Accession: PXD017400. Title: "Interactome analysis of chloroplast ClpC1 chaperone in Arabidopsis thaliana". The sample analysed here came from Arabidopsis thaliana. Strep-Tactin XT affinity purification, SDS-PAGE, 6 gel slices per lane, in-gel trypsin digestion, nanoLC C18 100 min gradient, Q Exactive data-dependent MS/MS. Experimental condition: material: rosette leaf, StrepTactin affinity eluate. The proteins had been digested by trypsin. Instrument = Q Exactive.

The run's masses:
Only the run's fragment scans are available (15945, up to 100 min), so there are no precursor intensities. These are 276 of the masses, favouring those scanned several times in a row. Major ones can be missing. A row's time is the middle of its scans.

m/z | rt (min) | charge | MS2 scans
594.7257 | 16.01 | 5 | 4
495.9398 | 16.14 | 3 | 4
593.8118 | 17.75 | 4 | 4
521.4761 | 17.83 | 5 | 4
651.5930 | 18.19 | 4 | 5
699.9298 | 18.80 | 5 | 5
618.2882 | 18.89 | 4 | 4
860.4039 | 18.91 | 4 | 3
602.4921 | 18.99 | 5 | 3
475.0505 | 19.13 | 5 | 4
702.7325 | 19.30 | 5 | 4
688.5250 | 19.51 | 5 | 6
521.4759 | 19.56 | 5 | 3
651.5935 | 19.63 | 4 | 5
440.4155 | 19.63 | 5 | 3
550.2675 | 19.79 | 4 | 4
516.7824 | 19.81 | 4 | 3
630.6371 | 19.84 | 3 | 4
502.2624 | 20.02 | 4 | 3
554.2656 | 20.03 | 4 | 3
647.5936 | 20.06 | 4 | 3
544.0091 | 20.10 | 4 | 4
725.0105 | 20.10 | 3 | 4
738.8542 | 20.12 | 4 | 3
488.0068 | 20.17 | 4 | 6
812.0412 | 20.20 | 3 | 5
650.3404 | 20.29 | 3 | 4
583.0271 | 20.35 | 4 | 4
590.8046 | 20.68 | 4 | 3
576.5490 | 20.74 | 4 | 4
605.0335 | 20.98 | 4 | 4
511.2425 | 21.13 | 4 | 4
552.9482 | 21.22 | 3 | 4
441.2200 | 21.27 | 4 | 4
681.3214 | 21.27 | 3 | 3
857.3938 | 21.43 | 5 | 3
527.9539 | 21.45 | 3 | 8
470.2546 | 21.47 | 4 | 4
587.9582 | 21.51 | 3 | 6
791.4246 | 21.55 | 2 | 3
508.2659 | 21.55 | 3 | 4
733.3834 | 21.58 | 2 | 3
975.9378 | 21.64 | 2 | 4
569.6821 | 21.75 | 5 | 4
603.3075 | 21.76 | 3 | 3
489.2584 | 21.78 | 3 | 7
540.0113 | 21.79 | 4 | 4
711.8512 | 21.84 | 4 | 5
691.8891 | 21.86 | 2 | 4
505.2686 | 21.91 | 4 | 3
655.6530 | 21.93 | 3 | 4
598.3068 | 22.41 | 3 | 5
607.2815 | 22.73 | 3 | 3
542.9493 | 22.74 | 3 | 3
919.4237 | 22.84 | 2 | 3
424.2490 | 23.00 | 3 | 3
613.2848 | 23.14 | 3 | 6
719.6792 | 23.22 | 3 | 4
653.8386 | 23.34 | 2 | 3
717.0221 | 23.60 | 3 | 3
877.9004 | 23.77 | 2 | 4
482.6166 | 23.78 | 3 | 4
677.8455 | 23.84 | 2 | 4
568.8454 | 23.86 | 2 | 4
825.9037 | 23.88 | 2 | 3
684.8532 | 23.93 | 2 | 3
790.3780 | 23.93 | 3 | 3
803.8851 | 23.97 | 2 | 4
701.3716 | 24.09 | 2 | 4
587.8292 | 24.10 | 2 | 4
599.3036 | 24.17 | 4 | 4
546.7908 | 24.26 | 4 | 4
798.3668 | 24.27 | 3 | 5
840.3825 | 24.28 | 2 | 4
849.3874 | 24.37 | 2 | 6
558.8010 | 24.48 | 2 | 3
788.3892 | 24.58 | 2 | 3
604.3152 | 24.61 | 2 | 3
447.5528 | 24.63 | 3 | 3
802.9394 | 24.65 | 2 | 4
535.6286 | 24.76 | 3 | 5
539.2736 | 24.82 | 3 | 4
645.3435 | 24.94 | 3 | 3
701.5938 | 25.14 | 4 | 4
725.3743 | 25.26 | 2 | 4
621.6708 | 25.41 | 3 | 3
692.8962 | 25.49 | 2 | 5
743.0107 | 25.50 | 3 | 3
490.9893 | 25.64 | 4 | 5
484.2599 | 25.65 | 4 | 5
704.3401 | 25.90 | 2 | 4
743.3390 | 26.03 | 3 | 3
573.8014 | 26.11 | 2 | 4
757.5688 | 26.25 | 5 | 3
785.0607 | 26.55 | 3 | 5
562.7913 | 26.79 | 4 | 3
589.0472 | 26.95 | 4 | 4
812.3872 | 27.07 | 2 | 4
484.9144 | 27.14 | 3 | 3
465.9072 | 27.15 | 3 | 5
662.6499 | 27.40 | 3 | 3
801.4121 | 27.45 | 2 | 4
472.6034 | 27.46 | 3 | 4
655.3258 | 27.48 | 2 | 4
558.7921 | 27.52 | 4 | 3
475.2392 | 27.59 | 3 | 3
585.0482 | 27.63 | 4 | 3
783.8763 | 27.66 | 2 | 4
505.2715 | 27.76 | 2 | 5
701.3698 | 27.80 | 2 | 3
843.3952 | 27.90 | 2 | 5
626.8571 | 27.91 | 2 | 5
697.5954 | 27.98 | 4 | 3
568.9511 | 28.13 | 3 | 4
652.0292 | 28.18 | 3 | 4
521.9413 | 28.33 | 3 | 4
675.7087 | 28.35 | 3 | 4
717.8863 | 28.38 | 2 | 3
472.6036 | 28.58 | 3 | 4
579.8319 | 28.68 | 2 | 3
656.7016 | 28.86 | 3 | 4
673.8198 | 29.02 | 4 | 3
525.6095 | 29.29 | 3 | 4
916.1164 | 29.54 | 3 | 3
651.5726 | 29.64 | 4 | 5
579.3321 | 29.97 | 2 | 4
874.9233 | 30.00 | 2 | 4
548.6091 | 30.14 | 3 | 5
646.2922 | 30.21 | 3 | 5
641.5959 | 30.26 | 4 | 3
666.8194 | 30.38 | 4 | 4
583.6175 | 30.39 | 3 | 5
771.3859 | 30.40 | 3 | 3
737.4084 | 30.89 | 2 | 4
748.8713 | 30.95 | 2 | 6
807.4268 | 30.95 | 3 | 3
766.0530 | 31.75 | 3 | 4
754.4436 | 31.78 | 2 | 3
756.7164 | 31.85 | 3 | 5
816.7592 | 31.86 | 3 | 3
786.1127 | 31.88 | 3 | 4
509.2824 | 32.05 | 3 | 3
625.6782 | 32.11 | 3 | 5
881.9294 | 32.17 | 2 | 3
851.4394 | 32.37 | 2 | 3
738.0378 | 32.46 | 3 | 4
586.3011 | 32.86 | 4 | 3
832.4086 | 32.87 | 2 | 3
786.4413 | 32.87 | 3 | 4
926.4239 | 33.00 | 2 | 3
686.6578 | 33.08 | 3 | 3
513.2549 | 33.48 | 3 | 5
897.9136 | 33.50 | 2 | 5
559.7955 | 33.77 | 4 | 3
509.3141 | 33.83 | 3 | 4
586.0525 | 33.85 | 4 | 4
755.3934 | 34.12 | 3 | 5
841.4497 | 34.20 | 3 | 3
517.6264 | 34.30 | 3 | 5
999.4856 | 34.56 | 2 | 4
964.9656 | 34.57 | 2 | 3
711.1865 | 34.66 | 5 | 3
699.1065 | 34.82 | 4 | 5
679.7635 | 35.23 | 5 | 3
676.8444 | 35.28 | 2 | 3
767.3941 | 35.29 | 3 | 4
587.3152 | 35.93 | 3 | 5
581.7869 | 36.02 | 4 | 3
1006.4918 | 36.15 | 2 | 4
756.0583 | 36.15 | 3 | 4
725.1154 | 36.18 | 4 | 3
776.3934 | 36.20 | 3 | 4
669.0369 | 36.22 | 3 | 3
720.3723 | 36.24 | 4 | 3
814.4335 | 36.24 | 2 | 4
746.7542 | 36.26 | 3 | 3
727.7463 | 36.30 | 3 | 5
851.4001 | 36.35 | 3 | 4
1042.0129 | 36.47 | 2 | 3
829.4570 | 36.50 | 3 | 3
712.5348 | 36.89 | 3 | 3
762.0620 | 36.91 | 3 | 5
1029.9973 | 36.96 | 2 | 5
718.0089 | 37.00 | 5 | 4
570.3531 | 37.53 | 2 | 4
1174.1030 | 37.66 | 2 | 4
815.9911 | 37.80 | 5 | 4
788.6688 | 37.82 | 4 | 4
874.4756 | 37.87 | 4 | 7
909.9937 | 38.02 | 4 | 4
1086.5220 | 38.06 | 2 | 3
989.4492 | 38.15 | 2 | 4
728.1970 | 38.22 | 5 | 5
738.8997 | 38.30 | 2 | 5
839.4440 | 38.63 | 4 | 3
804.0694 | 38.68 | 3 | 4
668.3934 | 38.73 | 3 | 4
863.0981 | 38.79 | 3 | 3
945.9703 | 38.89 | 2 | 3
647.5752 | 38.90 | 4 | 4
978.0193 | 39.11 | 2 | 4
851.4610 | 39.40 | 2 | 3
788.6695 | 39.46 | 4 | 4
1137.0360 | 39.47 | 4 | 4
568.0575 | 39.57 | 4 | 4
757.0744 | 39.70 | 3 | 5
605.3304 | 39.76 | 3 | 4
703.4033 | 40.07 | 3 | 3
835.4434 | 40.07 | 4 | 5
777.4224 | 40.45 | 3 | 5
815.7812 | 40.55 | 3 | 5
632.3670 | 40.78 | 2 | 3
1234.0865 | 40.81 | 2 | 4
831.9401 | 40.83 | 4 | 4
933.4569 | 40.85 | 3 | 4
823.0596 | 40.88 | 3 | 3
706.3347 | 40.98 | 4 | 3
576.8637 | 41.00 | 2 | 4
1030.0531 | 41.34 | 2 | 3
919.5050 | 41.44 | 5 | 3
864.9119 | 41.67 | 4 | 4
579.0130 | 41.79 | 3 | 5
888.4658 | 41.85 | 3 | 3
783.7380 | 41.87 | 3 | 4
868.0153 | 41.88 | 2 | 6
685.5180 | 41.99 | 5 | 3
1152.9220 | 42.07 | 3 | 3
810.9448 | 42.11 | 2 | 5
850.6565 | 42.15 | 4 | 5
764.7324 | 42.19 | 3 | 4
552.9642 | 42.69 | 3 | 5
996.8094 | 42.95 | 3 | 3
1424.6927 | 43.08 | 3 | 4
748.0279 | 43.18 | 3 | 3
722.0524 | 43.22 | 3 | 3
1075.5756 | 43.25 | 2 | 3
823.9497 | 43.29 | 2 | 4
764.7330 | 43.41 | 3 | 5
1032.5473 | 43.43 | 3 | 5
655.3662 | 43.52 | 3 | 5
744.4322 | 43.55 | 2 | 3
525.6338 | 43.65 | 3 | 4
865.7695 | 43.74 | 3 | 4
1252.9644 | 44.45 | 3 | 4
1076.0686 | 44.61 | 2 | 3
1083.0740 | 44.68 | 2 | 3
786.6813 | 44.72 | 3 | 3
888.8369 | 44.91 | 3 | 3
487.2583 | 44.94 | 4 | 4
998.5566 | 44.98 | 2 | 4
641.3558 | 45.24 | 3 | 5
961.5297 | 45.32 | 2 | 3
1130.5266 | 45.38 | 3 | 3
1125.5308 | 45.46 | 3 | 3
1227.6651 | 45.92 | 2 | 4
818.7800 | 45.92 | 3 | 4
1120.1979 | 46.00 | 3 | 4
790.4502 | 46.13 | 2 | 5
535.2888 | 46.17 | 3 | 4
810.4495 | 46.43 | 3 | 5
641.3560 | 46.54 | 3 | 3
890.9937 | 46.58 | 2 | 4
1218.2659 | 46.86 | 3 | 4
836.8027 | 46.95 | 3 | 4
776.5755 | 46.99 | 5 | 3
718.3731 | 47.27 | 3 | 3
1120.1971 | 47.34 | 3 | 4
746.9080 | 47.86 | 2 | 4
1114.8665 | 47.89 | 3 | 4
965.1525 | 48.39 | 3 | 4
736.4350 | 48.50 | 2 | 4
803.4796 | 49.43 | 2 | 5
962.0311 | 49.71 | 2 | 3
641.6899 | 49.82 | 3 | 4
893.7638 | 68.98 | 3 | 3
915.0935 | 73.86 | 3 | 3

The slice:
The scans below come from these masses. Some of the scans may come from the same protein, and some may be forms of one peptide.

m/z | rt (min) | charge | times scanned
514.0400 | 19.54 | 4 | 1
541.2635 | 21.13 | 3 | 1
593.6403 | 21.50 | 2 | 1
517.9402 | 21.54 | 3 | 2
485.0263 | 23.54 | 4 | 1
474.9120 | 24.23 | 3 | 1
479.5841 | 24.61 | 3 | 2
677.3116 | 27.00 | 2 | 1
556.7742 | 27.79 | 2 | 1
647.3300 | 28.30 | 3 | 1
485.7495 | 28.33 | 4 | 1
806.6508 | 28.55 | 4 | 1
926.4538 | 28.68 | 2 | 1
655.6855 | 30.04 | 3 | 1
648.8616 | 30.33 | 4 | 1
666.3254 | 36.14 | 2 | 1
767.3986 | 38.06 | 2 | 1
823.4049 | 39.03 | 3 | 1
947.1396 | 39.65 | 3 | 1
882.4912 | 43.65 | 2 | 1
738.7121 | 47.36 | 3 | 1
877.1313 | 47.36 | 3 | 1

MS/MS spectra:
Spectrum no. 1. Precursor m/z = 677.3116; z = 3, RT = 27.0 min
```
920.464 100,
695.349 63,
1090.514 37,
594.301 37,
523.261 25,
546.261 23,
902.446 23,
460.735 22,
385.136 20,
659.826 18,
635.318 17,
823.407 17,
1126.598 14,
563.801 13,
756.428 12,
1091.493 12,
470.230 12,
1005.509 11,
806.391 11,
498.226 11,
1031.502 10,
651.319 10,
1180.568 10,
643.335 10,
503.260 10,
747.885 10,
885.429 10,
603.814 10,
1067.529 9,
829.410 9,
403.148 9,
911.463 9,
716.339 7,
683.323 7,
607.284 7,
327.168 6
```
Leading candidate: ETGDIYSTNEPQTAFNSR, 90%
Source protein: 26S proteasome non-ATPase regulatory subunit 3 homolog A (RPN3A, Q9LNU4) (or a close relative)
Fragment matches: internal PQT = 327.168, b4-H2O = 385.136, b4 = 403.148, y8 2+ = 460.735, b5-H2O = 498.226, y4 = 523.261, y5 = 594.301, y6 = 695.349, y7 = 823.407, y8-H2O = 902.446, y8 = 920.464, y9-H2O = 1031.502

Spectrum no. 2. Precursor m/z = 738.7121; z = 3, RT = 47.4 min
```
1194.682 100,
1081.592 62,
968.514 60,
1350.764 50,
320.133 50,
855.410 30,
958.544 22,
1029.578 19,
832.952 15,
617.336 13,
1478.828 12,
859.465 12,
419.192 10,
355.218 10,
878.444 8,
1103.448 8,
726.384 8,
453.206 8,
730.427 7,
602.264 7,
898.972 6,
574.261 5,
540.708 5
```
Leading candidate: DGFVMGEGAGVLLLEELEHAK, 90%
Source protein: 3-oxoacyl-[acyl-carrier-protein] synthase II, chloroplastic (KAS2, Q9C9P4)
Fragment matches: b4 = 419.192, y6 = 726.384, y16 2+ = 832.952, y7 = 855.410, y8 = 968.514, y9 = 1081.592, y10 = 1194.682, y12 = 1350.764, y14 = 1478.828

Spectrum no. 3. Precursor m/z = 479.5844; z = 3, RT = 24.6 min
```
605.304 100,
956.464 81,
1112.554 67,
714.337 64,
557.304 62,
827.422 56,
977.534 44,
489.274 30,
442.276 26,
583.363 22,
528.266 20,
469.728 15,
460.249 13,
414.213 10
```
Leading candidate: NLPGVELC[Carbamidomethyl]HVE[Methyl]R, 70%; alternatively NLPGVELC[Carbamidomethyl]HVER[Methyl], 15%; alternatively anything else, 15%
The peaks do not settle the modification site.
Source protein: Large ribosomal subunit protein uL4z (RPL4A, Q9SF40) (or a close relative)
Fragment matches (top candidate): y6 2+ = 414.213, y7-H2O 2+ = 469.728, y8 2+ = 528.266, y10 2+ = 605.304, y5 = 714.337, y6 = 827.422, y7 = 956.464, y9 = 1112.554

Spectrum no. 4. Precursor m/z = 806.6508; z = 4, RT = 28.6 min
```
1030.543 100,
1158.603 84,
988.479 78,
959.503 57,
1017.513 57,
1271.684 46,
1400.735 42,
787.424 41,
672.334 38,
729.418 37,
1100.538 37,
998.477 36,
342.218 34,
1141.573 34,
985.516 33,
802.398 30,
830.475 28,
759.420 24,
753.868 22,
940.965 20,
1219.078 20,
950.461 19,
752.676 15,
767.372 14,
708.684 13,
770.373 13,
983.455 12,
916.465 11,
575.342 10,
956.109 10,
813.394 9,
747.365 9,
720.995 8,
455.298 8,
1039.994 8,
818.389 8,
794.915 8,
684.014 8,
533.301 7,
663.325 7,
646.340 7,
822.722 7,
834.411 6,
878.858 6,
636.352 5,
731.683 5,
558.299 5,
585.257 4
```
Leading candidate: FLDNRLPEDKDYELENSKTEPDESVLK, 99%
Source protein: UDP-glycosyltransferase 74C1 (UGT74C1, Q9SKC1)
Fragment matches: y5 = 575.342, internal PEDKD = 585.257, b5 = 646.340, b11-H2O 2+ = 663.325, b11 2+ = 672.334, y18 3+ = 708.684, b12 2+ = 753.868, b6 = 759.420, y7 = 787.424, y14 2+ = 794.915, p-NH3 4+ = 802.398, b13 2+ = 818.389, y8 = 916.465, y16 2+ = 940.965, b8 = 985.516, y25 3+ = 988.479, y17 2+ = 998.477, y9 = 1017.513, b17 2+ = 1039.994, b9 = 1100.538, b20 2+ = 1219.078

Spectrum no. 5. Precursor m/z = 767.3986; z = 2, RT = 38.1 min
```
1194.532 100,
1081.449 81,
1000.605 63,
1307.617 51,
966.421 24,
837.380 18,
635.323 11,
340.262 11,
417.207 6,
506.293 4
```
Leading candidate: LLILDESDEMLSR, 99%
Source protein: Eukaryotic initiation factor 4A-III homolog (EIF4A3, Q94A52)
Fragment matches: b3 = 340.262, y5 = 635.323, y7 = 837.380, y8 = 966.421, y9 = 1081.449, y10 = 1194.532, y11 = 1307.617

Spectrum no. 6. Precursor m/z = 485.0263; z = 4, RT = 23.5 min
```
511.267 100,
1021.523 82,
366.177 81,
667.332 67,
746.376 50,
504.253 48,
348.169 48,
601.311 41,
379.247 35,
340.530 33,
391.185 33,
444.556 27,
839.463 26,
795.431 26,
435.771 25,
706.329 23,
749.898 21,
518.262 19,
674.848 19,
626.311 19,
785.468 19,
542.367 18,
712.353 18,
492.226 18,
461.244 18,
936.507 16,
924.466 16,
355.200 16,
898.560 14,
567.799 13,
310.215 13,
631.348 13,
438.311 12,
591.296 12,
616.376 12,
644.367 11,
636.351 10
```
Leading candidate: EHVIKPVIPEKYLDEK, 90%
Source protein: S-adenosylmethionine synthase 4 (METK4, Q9LUT2) (or a close relative)
Fragment matches: internal PVI = 310.215, b3-H2O = 348.169, internal PEK = 355.200, b3 = 366.177, y3 = 391.185, internal VIKP = 438.311, b4-H2O = 461.244, y8 2+ = 511.267, internal PEKY = 518.262, y9 2+ = 567.799, internal PEKYL = 631.348, y5 = 667.332, internal PEKYLD = 746.376, b7-H2O = 785.468, y6 = 795.431, b8-H2O = 898.560, y7 = 924.466, y8 = 1021.523

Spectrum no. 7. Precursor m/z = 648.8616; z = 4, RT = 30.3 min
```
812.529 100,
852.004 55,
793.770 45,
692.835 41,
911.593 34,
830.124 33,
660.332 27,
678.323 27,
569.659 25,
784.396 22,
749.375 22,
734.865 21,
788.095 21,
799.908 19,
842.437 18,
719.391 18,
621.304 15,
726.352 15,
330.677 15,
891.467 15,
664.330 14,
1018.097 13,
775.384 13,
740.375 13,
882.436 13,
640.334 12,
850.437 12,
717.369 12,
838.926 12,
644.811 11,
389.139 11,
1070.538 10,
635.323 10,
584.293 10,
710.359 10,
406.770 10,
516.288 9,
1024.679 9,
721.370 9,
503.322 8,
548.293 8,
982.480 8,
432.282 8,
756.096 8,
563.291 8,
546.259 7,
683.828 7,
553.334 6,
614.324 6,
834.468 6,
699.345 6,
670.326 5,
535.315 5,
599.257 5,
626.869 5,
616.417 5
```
Leading candidate: NVNTEGFKPNTQTHLVPVLATAIK, 90%
Source protein: Aspartyl aminopeptidase-like protein (Q8LF32)
Fragment matches: y8 2+ = 406.770, y4 = 432.282, y5 = 503.322, internal PVLATA = 553.334, y6 = 616.417, y22 3+ = 793.770, y8 = 812.529, y16 2+ = 852.004, b16-NH3 2+ = 882.436, y9 = 911.593, y19 2+ = 1018.097, y10 = 1024.679

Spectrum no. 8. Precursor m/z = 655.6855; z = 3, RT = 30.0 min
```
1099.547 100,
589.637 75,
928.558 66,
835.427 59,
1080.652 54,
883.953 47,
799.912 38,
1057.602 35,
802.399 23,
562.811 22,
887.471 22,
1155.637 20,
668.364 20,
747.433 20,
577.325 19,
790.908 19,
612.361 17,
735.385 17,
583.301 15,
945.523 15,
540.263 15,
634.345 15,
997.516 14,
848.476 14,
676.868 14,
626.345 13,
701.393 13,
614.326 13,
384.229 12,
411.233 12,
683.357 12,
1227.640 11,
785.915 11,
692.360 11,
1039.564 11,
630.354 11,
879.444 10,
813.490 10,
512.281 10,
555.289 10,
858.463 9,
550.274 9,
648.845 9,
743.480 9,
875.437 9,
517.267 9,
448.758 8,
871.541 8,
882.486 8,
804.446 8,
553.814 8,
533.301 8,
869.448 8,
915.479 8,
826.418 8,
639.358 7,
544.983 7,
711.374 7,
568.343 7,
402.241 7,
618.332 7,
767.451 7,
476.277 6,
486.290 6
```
Leading candidate: VVPAEIEKPDWAIDGTPK, 99%
Source protein: Methionine aminopeptidase 1A (MAP1A, Q9SLN5)
Fragment matches: y4-H2O = 384.229, y4 = 402.241, y5 = 517.267, y10 2+ = 550.274, y16 3+ = 589.637, y11 2+ = 614.326, y6 = 630.354, b12 2+ = 668.364, y7 = 701.393, y13 2+ = 735.385, y14-H2O 2+ = 790.908, y14 2+ = 799.912, b15-NH3 2+ = 802.399, y15-H2O 2+ = 826.418, y15 2+ = 835.427, b8-H2O = 848.476, y8-H2O = 869.448, y16-NH3 2+ = 875.437, y16 2+ = 883.953, y8 = 887.471, b9-H2O = 945.523, y10 = 1099.547, y11 = 1227.640

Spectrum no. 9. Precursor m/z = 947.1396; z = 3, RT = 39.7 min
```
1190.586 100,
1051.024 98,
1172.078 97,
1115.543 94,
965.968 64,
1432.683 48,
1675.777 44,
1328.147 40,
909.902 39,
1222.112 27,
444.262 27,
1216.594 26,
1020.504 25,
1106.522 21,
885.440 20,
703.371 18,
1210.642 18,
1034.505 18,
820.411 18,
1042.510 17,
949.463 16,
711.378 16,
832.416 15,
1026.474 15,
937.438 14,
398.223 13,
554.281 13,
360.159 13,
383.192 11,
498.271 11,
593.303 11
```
Leading candidate: ANPDVLEGLGAQLEDEEKVEGEELQK, 90%
Source protein: ATP-dependent zinc metalloprotease FTSH 9, chloroplastic (FTSH9, Q9FIM2)
Fragment matches: internal PDVLE = 554.281, b6-NH3 = 593.303, y6 = 703.371, y7 = 832.416, y24 3+ = 885.440, y16 2+ = 937.438, b10-NH3 = 949.463, y17 2+ = 965.968, b11-NH3 = 1020.504, y19-NH3 2+ = 1042.510, y19 2+ = 1051.024, y20-H2O 2+ = 1106.522, y20 2+ = 1115.543, y21 2+ = 1172.078, y12 = 1432.683

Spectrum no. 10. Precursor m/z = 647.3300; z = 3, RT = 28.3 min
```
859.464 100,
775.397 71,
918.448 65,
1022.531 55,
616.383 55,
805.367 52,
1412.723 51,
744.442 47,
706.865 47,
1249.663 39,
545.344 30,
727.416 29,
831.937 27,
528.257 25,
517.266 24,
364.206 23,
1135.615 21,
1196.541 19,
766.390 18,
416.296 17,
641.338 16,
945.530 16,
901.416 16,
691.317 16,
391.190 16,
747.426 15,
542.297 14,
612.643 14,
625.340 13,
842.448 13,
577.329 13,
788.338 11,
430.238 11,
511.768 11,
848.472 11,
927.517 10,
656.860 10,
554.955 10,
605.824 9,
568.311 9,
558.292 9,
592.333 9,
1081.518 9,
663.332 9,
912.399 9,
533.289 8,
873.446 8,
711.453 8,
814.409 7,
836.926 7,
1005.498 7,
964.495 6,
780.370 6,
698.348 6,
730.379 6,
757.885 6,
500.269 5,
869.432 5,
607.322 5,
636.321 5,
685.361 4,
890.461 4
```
Leading candidate: NYLHYNLYDQAEKLR, 99%
Source protein: 26S proteasome non-ATPase regulatory subunit 3 homolog A (RPN3A, Q9LNU4) (or a close relative)
Fragment matches: y6-NH3 2+ = 364.206, y3 = 416.296, y7 2+ = 430.238, y8 2+ = 511.768, y12 3+ = 517.266, b4 = 528.257, y4 = 545.344, y9 2+ = 568.311, y5 = 616.383, y10 2+ = 625.340, a5 = 663.332, b5 = 691.317, y11-NH3 2+ = 698.348, y11 2+ = 706.865, y6-NH3 = 727.416, y6 = 744.442, y12-H2O 2+ = 766.390, y12 2+ = 775.397, b6-NH3 = 788.338, b6 = 805.367, y13 2+ = 831.937, y7-NH3 = 842.448, y7 = 859.464, a7 = 890.461, b7-NH3 = 901.416, b7 = 918.448, y8-NH3 = 1005.498, y8 = 1022.531, b8 = 1081.518, y9 = 1135.615, b9 = 1196.541, y10 = 1249.663, y11 = 1412.723

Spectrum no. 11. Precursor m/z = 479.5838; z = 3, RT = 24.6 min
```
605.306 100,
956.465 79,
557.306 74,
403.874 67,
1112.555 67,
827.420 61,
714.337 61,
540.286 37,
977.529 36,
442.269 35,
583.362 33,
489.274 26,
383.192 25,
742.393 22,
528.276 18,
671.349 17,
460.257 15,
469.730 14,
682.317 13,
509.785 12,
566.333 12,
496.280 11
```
Leading candidate: NLPGVELC[Propionamide]HVER, 90%
Source protein: Large ribosomal subunit protein uL4z (RPL4A, Q9SF40) (or a close relative)
Fragment matches: internal PGVE = 383.192, y10 3+ = 403.874, y7-H2O 2+ = 469.730, internal PGVEL = 496.280, y8 2+ = 528.276, y4 = 540.286, y10 2+ = 605.306, y5 = 714.337, y6 = 827.420, y7 = 956.465, y9 = 1112.555

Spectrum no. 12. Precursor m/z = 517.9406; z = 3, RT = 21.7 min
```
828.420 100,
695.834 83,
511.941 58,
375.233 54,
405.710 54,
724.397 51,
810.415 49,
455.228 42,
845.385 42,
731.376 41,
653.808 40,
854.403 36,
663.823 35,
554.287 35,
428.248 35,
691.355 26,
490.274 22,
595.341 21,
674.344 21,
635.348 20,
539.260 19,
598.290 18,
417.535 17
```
Leading candidate: none found

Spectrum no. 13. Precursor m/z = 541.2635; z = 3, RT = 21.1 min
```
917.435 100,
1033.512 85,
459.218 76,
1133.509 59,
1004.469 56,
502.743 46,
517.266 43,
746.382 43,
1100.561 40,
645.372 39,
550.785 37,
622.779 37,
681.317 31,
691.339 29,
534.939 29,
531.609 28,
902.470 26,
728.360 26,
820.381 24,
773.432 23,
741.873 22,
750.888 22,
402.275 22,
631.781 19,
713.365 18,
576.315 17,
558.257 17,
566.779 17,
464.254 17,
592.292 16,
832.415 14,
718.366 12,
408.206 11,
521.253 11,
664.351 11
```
Leading candidate: FIVEESPEDADSKR, 99%
Source protein: SIT4 phosphatase-associated family protein (At3g45190, F4J5I0)
Fragment matches: y8 2+ = 459.218, y9 2+ = 502.743, y10-H2O 2+ = 558.257, y5 = 576.315, y11-H2O 2+ = 622.779, y11 2+ = 631.781, y12 2+ = 681.317, y6 = 691.339, y7 = 820.381, y8 = 917.435, y9 = 1004.469, y10 = 1133.509

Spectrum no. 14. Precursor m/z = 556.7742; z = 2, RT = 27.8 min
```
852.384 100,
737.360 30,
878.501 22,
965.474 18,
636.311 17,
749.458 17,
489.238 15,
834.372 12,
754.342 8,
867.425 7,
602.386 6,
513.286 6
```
Leading candidate: FLDTFAQDR, 99%
Source protein: 26S proteasome non-ATPase regulatory subunit 3 homolog A (RPN3A, Q9LNU4)
Fragment matches: y4 = 489.238, y5 = 636.311, y6 = 737.360, y7-H2O = 834.372, y7 = 852.384, y8 = 965.474

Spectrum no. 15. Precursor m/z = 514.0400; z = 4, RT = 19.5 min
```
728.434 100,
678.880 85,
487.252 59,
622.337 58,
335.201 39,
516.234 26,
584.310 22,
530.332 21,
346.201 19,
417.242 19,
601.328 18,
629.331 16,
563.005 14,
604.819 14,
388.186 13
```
Leading candidate: TEKQPILSGDKQPTLAAAGK, 90%
Source protein: SIT4 phosphatase-associated family protein (At3g45190, F4J5I0)
Fragment matches: internal SGDK = 388.186, y5 = 417.242, b4 = 487.252, y6 = 530.332, b5 = 584.310, y13 2+ = 622.337, y14 2+ = 678.880, y8 = 728.434

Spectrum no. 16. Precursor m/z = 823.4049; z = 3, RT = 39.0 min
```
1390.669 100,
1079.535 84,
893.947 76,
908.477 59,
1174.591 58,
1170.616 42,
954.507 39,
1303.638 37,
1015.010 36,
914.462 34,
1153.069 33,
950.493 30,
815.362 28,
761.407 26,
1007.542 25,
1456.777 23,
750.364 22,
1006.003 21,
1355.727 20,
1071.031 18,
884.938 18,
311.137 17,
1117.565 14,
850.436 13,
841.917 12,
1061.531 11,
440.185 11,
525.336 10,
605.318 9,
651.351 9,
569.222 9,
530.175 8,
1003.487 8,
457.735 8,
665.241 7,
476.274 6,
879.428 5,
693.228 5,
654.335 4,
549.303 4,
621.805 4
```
Leading candidate: YFEEISQDTGKYVFGVEDTLK, 99%
Source protein: Eukaryotic peptide chain release factor subunit 1-2 (ERF1-2, Q9LPV8) (or a close relative)
Fragment matches: b2 = 311.137, b3 = 440.185, y4 = 476.274, b4 = 569.222, y5 = 605.318, y7 = 761.407, y15-NH3 2+ = 841.917, y15 2+ = 850.436, y16-H2O 2+ = 884.938, y16 2+ = 893.947, y8 = 908.477, y17 2+ = 950.493, y18-H2O 2+ = 1006.003, y9 = 1007.542, y18 2+ = 1015.010, y19-NH3 2+ = 1071.031, y19 2+ = 1079.535, y20 2+ = 1153.069, y10 = 1170.616, y12 = 1355.727, y13 = 1456.777

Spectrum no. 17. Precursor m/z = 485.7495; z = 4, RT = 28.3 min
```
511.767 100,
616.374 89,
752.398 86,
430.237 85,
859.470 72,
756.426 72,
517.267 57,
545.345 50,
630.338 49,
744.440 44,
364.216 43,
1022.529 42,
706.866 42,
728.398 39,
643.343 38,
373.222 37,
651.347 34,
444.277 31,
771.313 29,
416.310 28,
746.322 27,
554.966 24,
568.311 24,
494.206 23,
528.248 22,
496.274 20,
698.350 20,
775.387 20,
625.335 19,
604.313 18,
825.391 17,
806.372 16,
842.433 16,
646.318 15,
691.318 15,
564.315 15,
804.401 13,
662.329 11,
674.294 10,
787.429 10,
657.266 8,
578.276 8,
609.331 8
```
Same neutral mass as scan 10, at another charge and at about the same time. Recurring here: scan 10's y7 2+, y8, y8 2+, y9 2+, y10 2+, y11 2+, y12 2+ and y12 3+.
Leading candidate: NYLHYNLYDQAEKLR, 99%
Source protein: 26S proteasome non-ATPase regulatory subunit 3 homolog A (RPN3A, Q9LNU4) (or a close relative)
Fragment matches: y6-NH3 2+ = 364.216, y7 2+ = 430.237, y8 2+ = 511.767, y12 3+ = 517.267, b4 = 528.248, y4 = 545.345, y13 3+ = 554.966, y9 2+ = 568.311, y5 = 616.374, y10 2+ = 625.335, b5-NH3 = 674.294, b5 = 691.318, y11-NH3 2+ = 698.350, y11 2+ = 706.866, y6 = 744.440, y12 2+ = 775.387, y7-NH3 = 842.433, y7 = 859.470, y8 = 1022.529

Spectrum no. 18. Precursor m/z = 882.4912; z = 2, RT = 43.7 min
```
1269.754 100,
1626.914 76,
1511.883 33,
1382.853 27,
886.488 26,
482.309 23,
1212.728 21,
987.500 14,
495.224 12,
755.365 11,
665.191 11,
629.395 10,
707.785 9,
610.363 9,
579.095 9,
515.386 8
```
Leading candidate: HDELGQETLLNLLLR, 90%
Source protein: 26S proteasome non-ATPase regulatory subunit 3 homolog A (RPN3A, Q9LNU4) (or a close relative)
Fragment matches: b4 = 495.224, y10 = 1212.728, y11 = 1269.754, y12 = 1382.853, y13 = 1511.883, y14 = 1626.914

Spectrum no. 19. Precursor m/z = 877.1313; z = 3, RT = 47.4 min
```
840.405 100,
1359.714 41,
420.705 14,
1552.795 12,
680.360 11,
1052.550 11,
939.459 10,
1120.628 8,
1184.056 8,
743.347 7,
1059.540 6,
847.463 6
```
Leading candidate: [Gln->pyro-Glu]-QKLTGSVLSSFLDFALVPGSEAHSR, 60%; alternatively anything else, 40%
Source protein: 26S proteasome non-ATPase regulatory subunit 3 homolog A (RPN3A, Q9LNU4), if the peptide is right
Fragment matches: y8 2+ = 420.705, b13 2+ = 680.360, y7 = 743.347, y8 = 840.405, y9 = 939.459, y10 = 1052.550, b13 = 1359.714

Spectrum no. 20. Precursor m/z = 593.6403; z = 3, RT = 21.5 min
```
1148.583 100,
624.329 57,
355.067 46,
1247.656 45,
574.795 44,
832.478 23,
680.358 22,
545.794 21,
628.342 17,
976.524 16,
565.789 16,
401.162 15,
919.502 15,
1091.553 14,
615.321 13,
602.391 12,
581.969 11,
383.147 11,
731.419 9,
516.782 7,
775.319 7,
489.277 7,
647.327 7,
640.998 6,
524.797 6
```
Leading candidate: DTTTIVGDGSTEEVVKK, 99%
Source protein: Chaperonin 60 subunit beta 3, chloroplastic (CPN60B3, C0Z361)
Fragment matches: b4-H2O = 401.162, y11-H2O 2+ = 565.789, y11 2+ = 574.795, y5 = 602.391, y12-H2O 2+ = 615.321, y12 2+ = 624.329, y6 = 731.419, y7 = 832.478, y8 = 919.502, y9 = 976.524, y10 = 1091.553, y11 = 1148.583, y12 = 1247.656

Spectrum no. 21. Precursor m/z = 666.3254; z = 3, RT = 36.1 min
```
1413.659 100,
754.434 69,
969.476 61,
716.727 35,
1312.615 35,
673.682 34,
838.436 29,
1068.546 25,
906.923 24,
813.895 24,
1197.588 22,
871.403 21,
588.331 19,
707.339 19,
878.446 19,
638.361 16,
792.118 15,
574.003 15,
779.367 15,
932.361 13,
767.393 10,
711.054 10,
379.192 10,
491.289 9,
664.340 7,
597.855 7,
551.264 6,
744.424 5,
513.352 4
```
Leading candidate: ALADGGVTDEVMAEFDKTK, 99%
Source protein: 3-oxoacyl-[acyl-carrier-protein] synthase II, chloroplastic (KAS2, Q9C9P4)
Fragment matches: y4 = 491.289, y5 = 638.361, y12 2+ = 707.339, y6 = 767.393, y15 2+ = 813.895, y7 = 838.436, y16 2+ = 871.403, y17 2+ = 906.923, y8 = 969.476, y9 = 1068.546, y10 = 1197.588, y11 = 1312.615, y12 = 1413.659

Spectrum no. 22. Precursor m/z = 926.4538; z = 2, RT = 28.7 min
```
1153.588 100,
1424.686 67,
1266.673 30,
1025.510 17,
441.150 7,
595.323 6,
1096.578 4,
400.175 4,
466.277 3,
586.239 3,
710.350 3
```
Leading candidate: QAEAADLLYKANMNGGSV, 60%; alternatively anything else, 40%
Source protein: Protein PIR (PIR, Q5S2C3), if the peptide is right
Fragment matches: b4 = 400.175, b6 = 586.239, b13 2+ = 710.350, y11 = 1153.588, y12 = 1266.673

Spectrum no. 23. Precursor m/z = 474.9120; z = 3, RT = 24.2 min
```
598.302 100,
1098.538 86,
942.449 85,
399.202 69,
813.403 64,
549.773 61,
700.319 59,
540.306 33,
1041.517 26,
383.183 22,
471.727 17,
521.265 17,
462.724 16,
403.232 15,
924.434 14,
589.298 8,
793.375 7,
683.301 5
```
Against scan 11, this peptide measures about 14.02 Da lighter. Shifted by that mass, divided by the ion's charge: scan 11's y5 to 700.319, y6 to 813.403, y7 to 942.449, y8 2+ to 521.265, y9 to 1098.538.
Leading candidate: NLPGVELC[Carbamidomethyl]HVER, 99%
Source protein: Large ribosomal subunit protein uL4z (RPL4A, Q9SF40) (or a close relative)
Fragment matches: y10 3+ = 399.202, y3 = 403.232, y7-H2O 2+ = 462.724, y7 2+ = 471.727, y8 2+ = 521.265, y9 2+ = 549.773, y10-H2O 2+ = 589.298, y10 2+ = 598.302, y5-NH3 = 683.301, y5 = 700.319, y6 = 813.403, y7-H2O = 924.434, y7 = 942.449, y8 = 1041.517, y9 = 1098.538

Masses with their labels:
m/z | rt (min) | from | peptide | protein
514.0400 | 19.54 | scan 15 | TEKQPILSGDKQPTLAAAGK | SIT4 phosphatase-associated family protein (F4J5I0)
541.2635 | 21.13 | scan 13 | FIVEESPEDADSKR | SIT4 phosphatase-associated family protein (F4J5I0)
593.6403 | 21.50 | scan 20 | DTTTIVGDGSTEEVVKK | CPN60B3
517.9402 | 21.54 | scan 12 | unknown | -
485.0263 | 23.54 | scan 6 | EHVIKPVIPEKYLDEK | METK4 (or a close relative)
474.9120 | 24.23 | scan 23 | NLPGVELC[Carbamidomethyl]HVER | RPL4A (or a close relative)
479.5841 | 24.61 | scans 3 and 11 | NLPGVELC[Propionamide]HVER | RPL4A (or a close relative)
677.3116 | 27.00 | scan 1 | ETGDIYSTNEPQTAFNSR | RPN3A (or a close relative)
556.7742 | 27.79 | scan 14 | FLDTFAQDR | RPN3A
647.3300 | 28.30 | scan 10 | NYLHYNLYDQAEKLR | RPN3A (or a close relative)
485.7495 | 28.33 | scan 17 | NYLHYNLYDQAEKLR | RPN3A (or a close relative)
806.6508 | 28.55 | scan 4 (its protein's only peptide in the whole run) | FLDNRLPEDKDYELENSKTEPDESVLK | UGT74C1 (rests on one peptide)
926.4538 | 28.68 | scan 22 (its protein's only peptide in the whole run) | QAEAADLLYKANMNGGSV (uncertain) | PIR, if the peptide is right (rests on one peptide)
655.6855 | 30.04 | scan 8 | VVPAEIEKPDWAIDGTPK | MAP1A
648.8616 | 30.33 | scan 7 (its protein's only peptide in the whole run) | NVNTEGFKPNTQTHLVPVLATAIK | Aspartyl aminopeptidase-like protein (Q8LF32) (rests on one peptide)
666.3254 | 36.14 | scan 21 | ALADGGVTDEVMAEFDKTK | KAS2
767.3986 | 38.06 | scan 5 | LLILDESDEMLSR | EIF4A3
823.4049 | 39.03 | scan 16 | YFEEISQDTGKYVFGVEDTLK | ERF1-2 (or a close relative)
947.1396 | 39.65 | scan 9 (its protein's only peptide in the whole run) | ANPDVLEGLGAQLEDEEKVEGEELQK | FTSH9 (rests on one peptide)
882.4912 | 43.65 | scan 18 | HDELGQETLLNLLLR | RPN3A (or a close relative)
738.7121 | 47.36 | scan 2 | DGFVMGEGAGVLLLEELEHAK | KAS2
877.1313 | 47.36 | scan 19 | [Gln->pyro-Glu]-QKLTGSVLSSFLDFALVPGSEAHSR (uncertain) | RPN3A, if the peptide is right

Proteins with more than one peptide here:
- Scans 1, 10, 14, 17 and 18: 4 peptides of 26S proteasome non-ATPase regulatory subunit 3 homolog A (RPN3A, Q9LNU4). These scans cover residues 196-225, 335-343 and 418-435 of its 488 residues. 3 of the peptides could also come from a close relative. Scan 19 may belong here too.
- Scans 2 and 21: 2 peptides of 3-oxoacyl-[acyl-carrier-protein] synthase II, chloroplastic (KAS2, Q9C9P4). These scans cover residues 211-229 and 356-376 of its 541 residues.
- Scans 13 and 15: 2 peptides of SIT4 phosphatase-associated family protein (At3g45190, F4J5I0). These scans cover residues 61-74 and 416-435 of its 789 residues.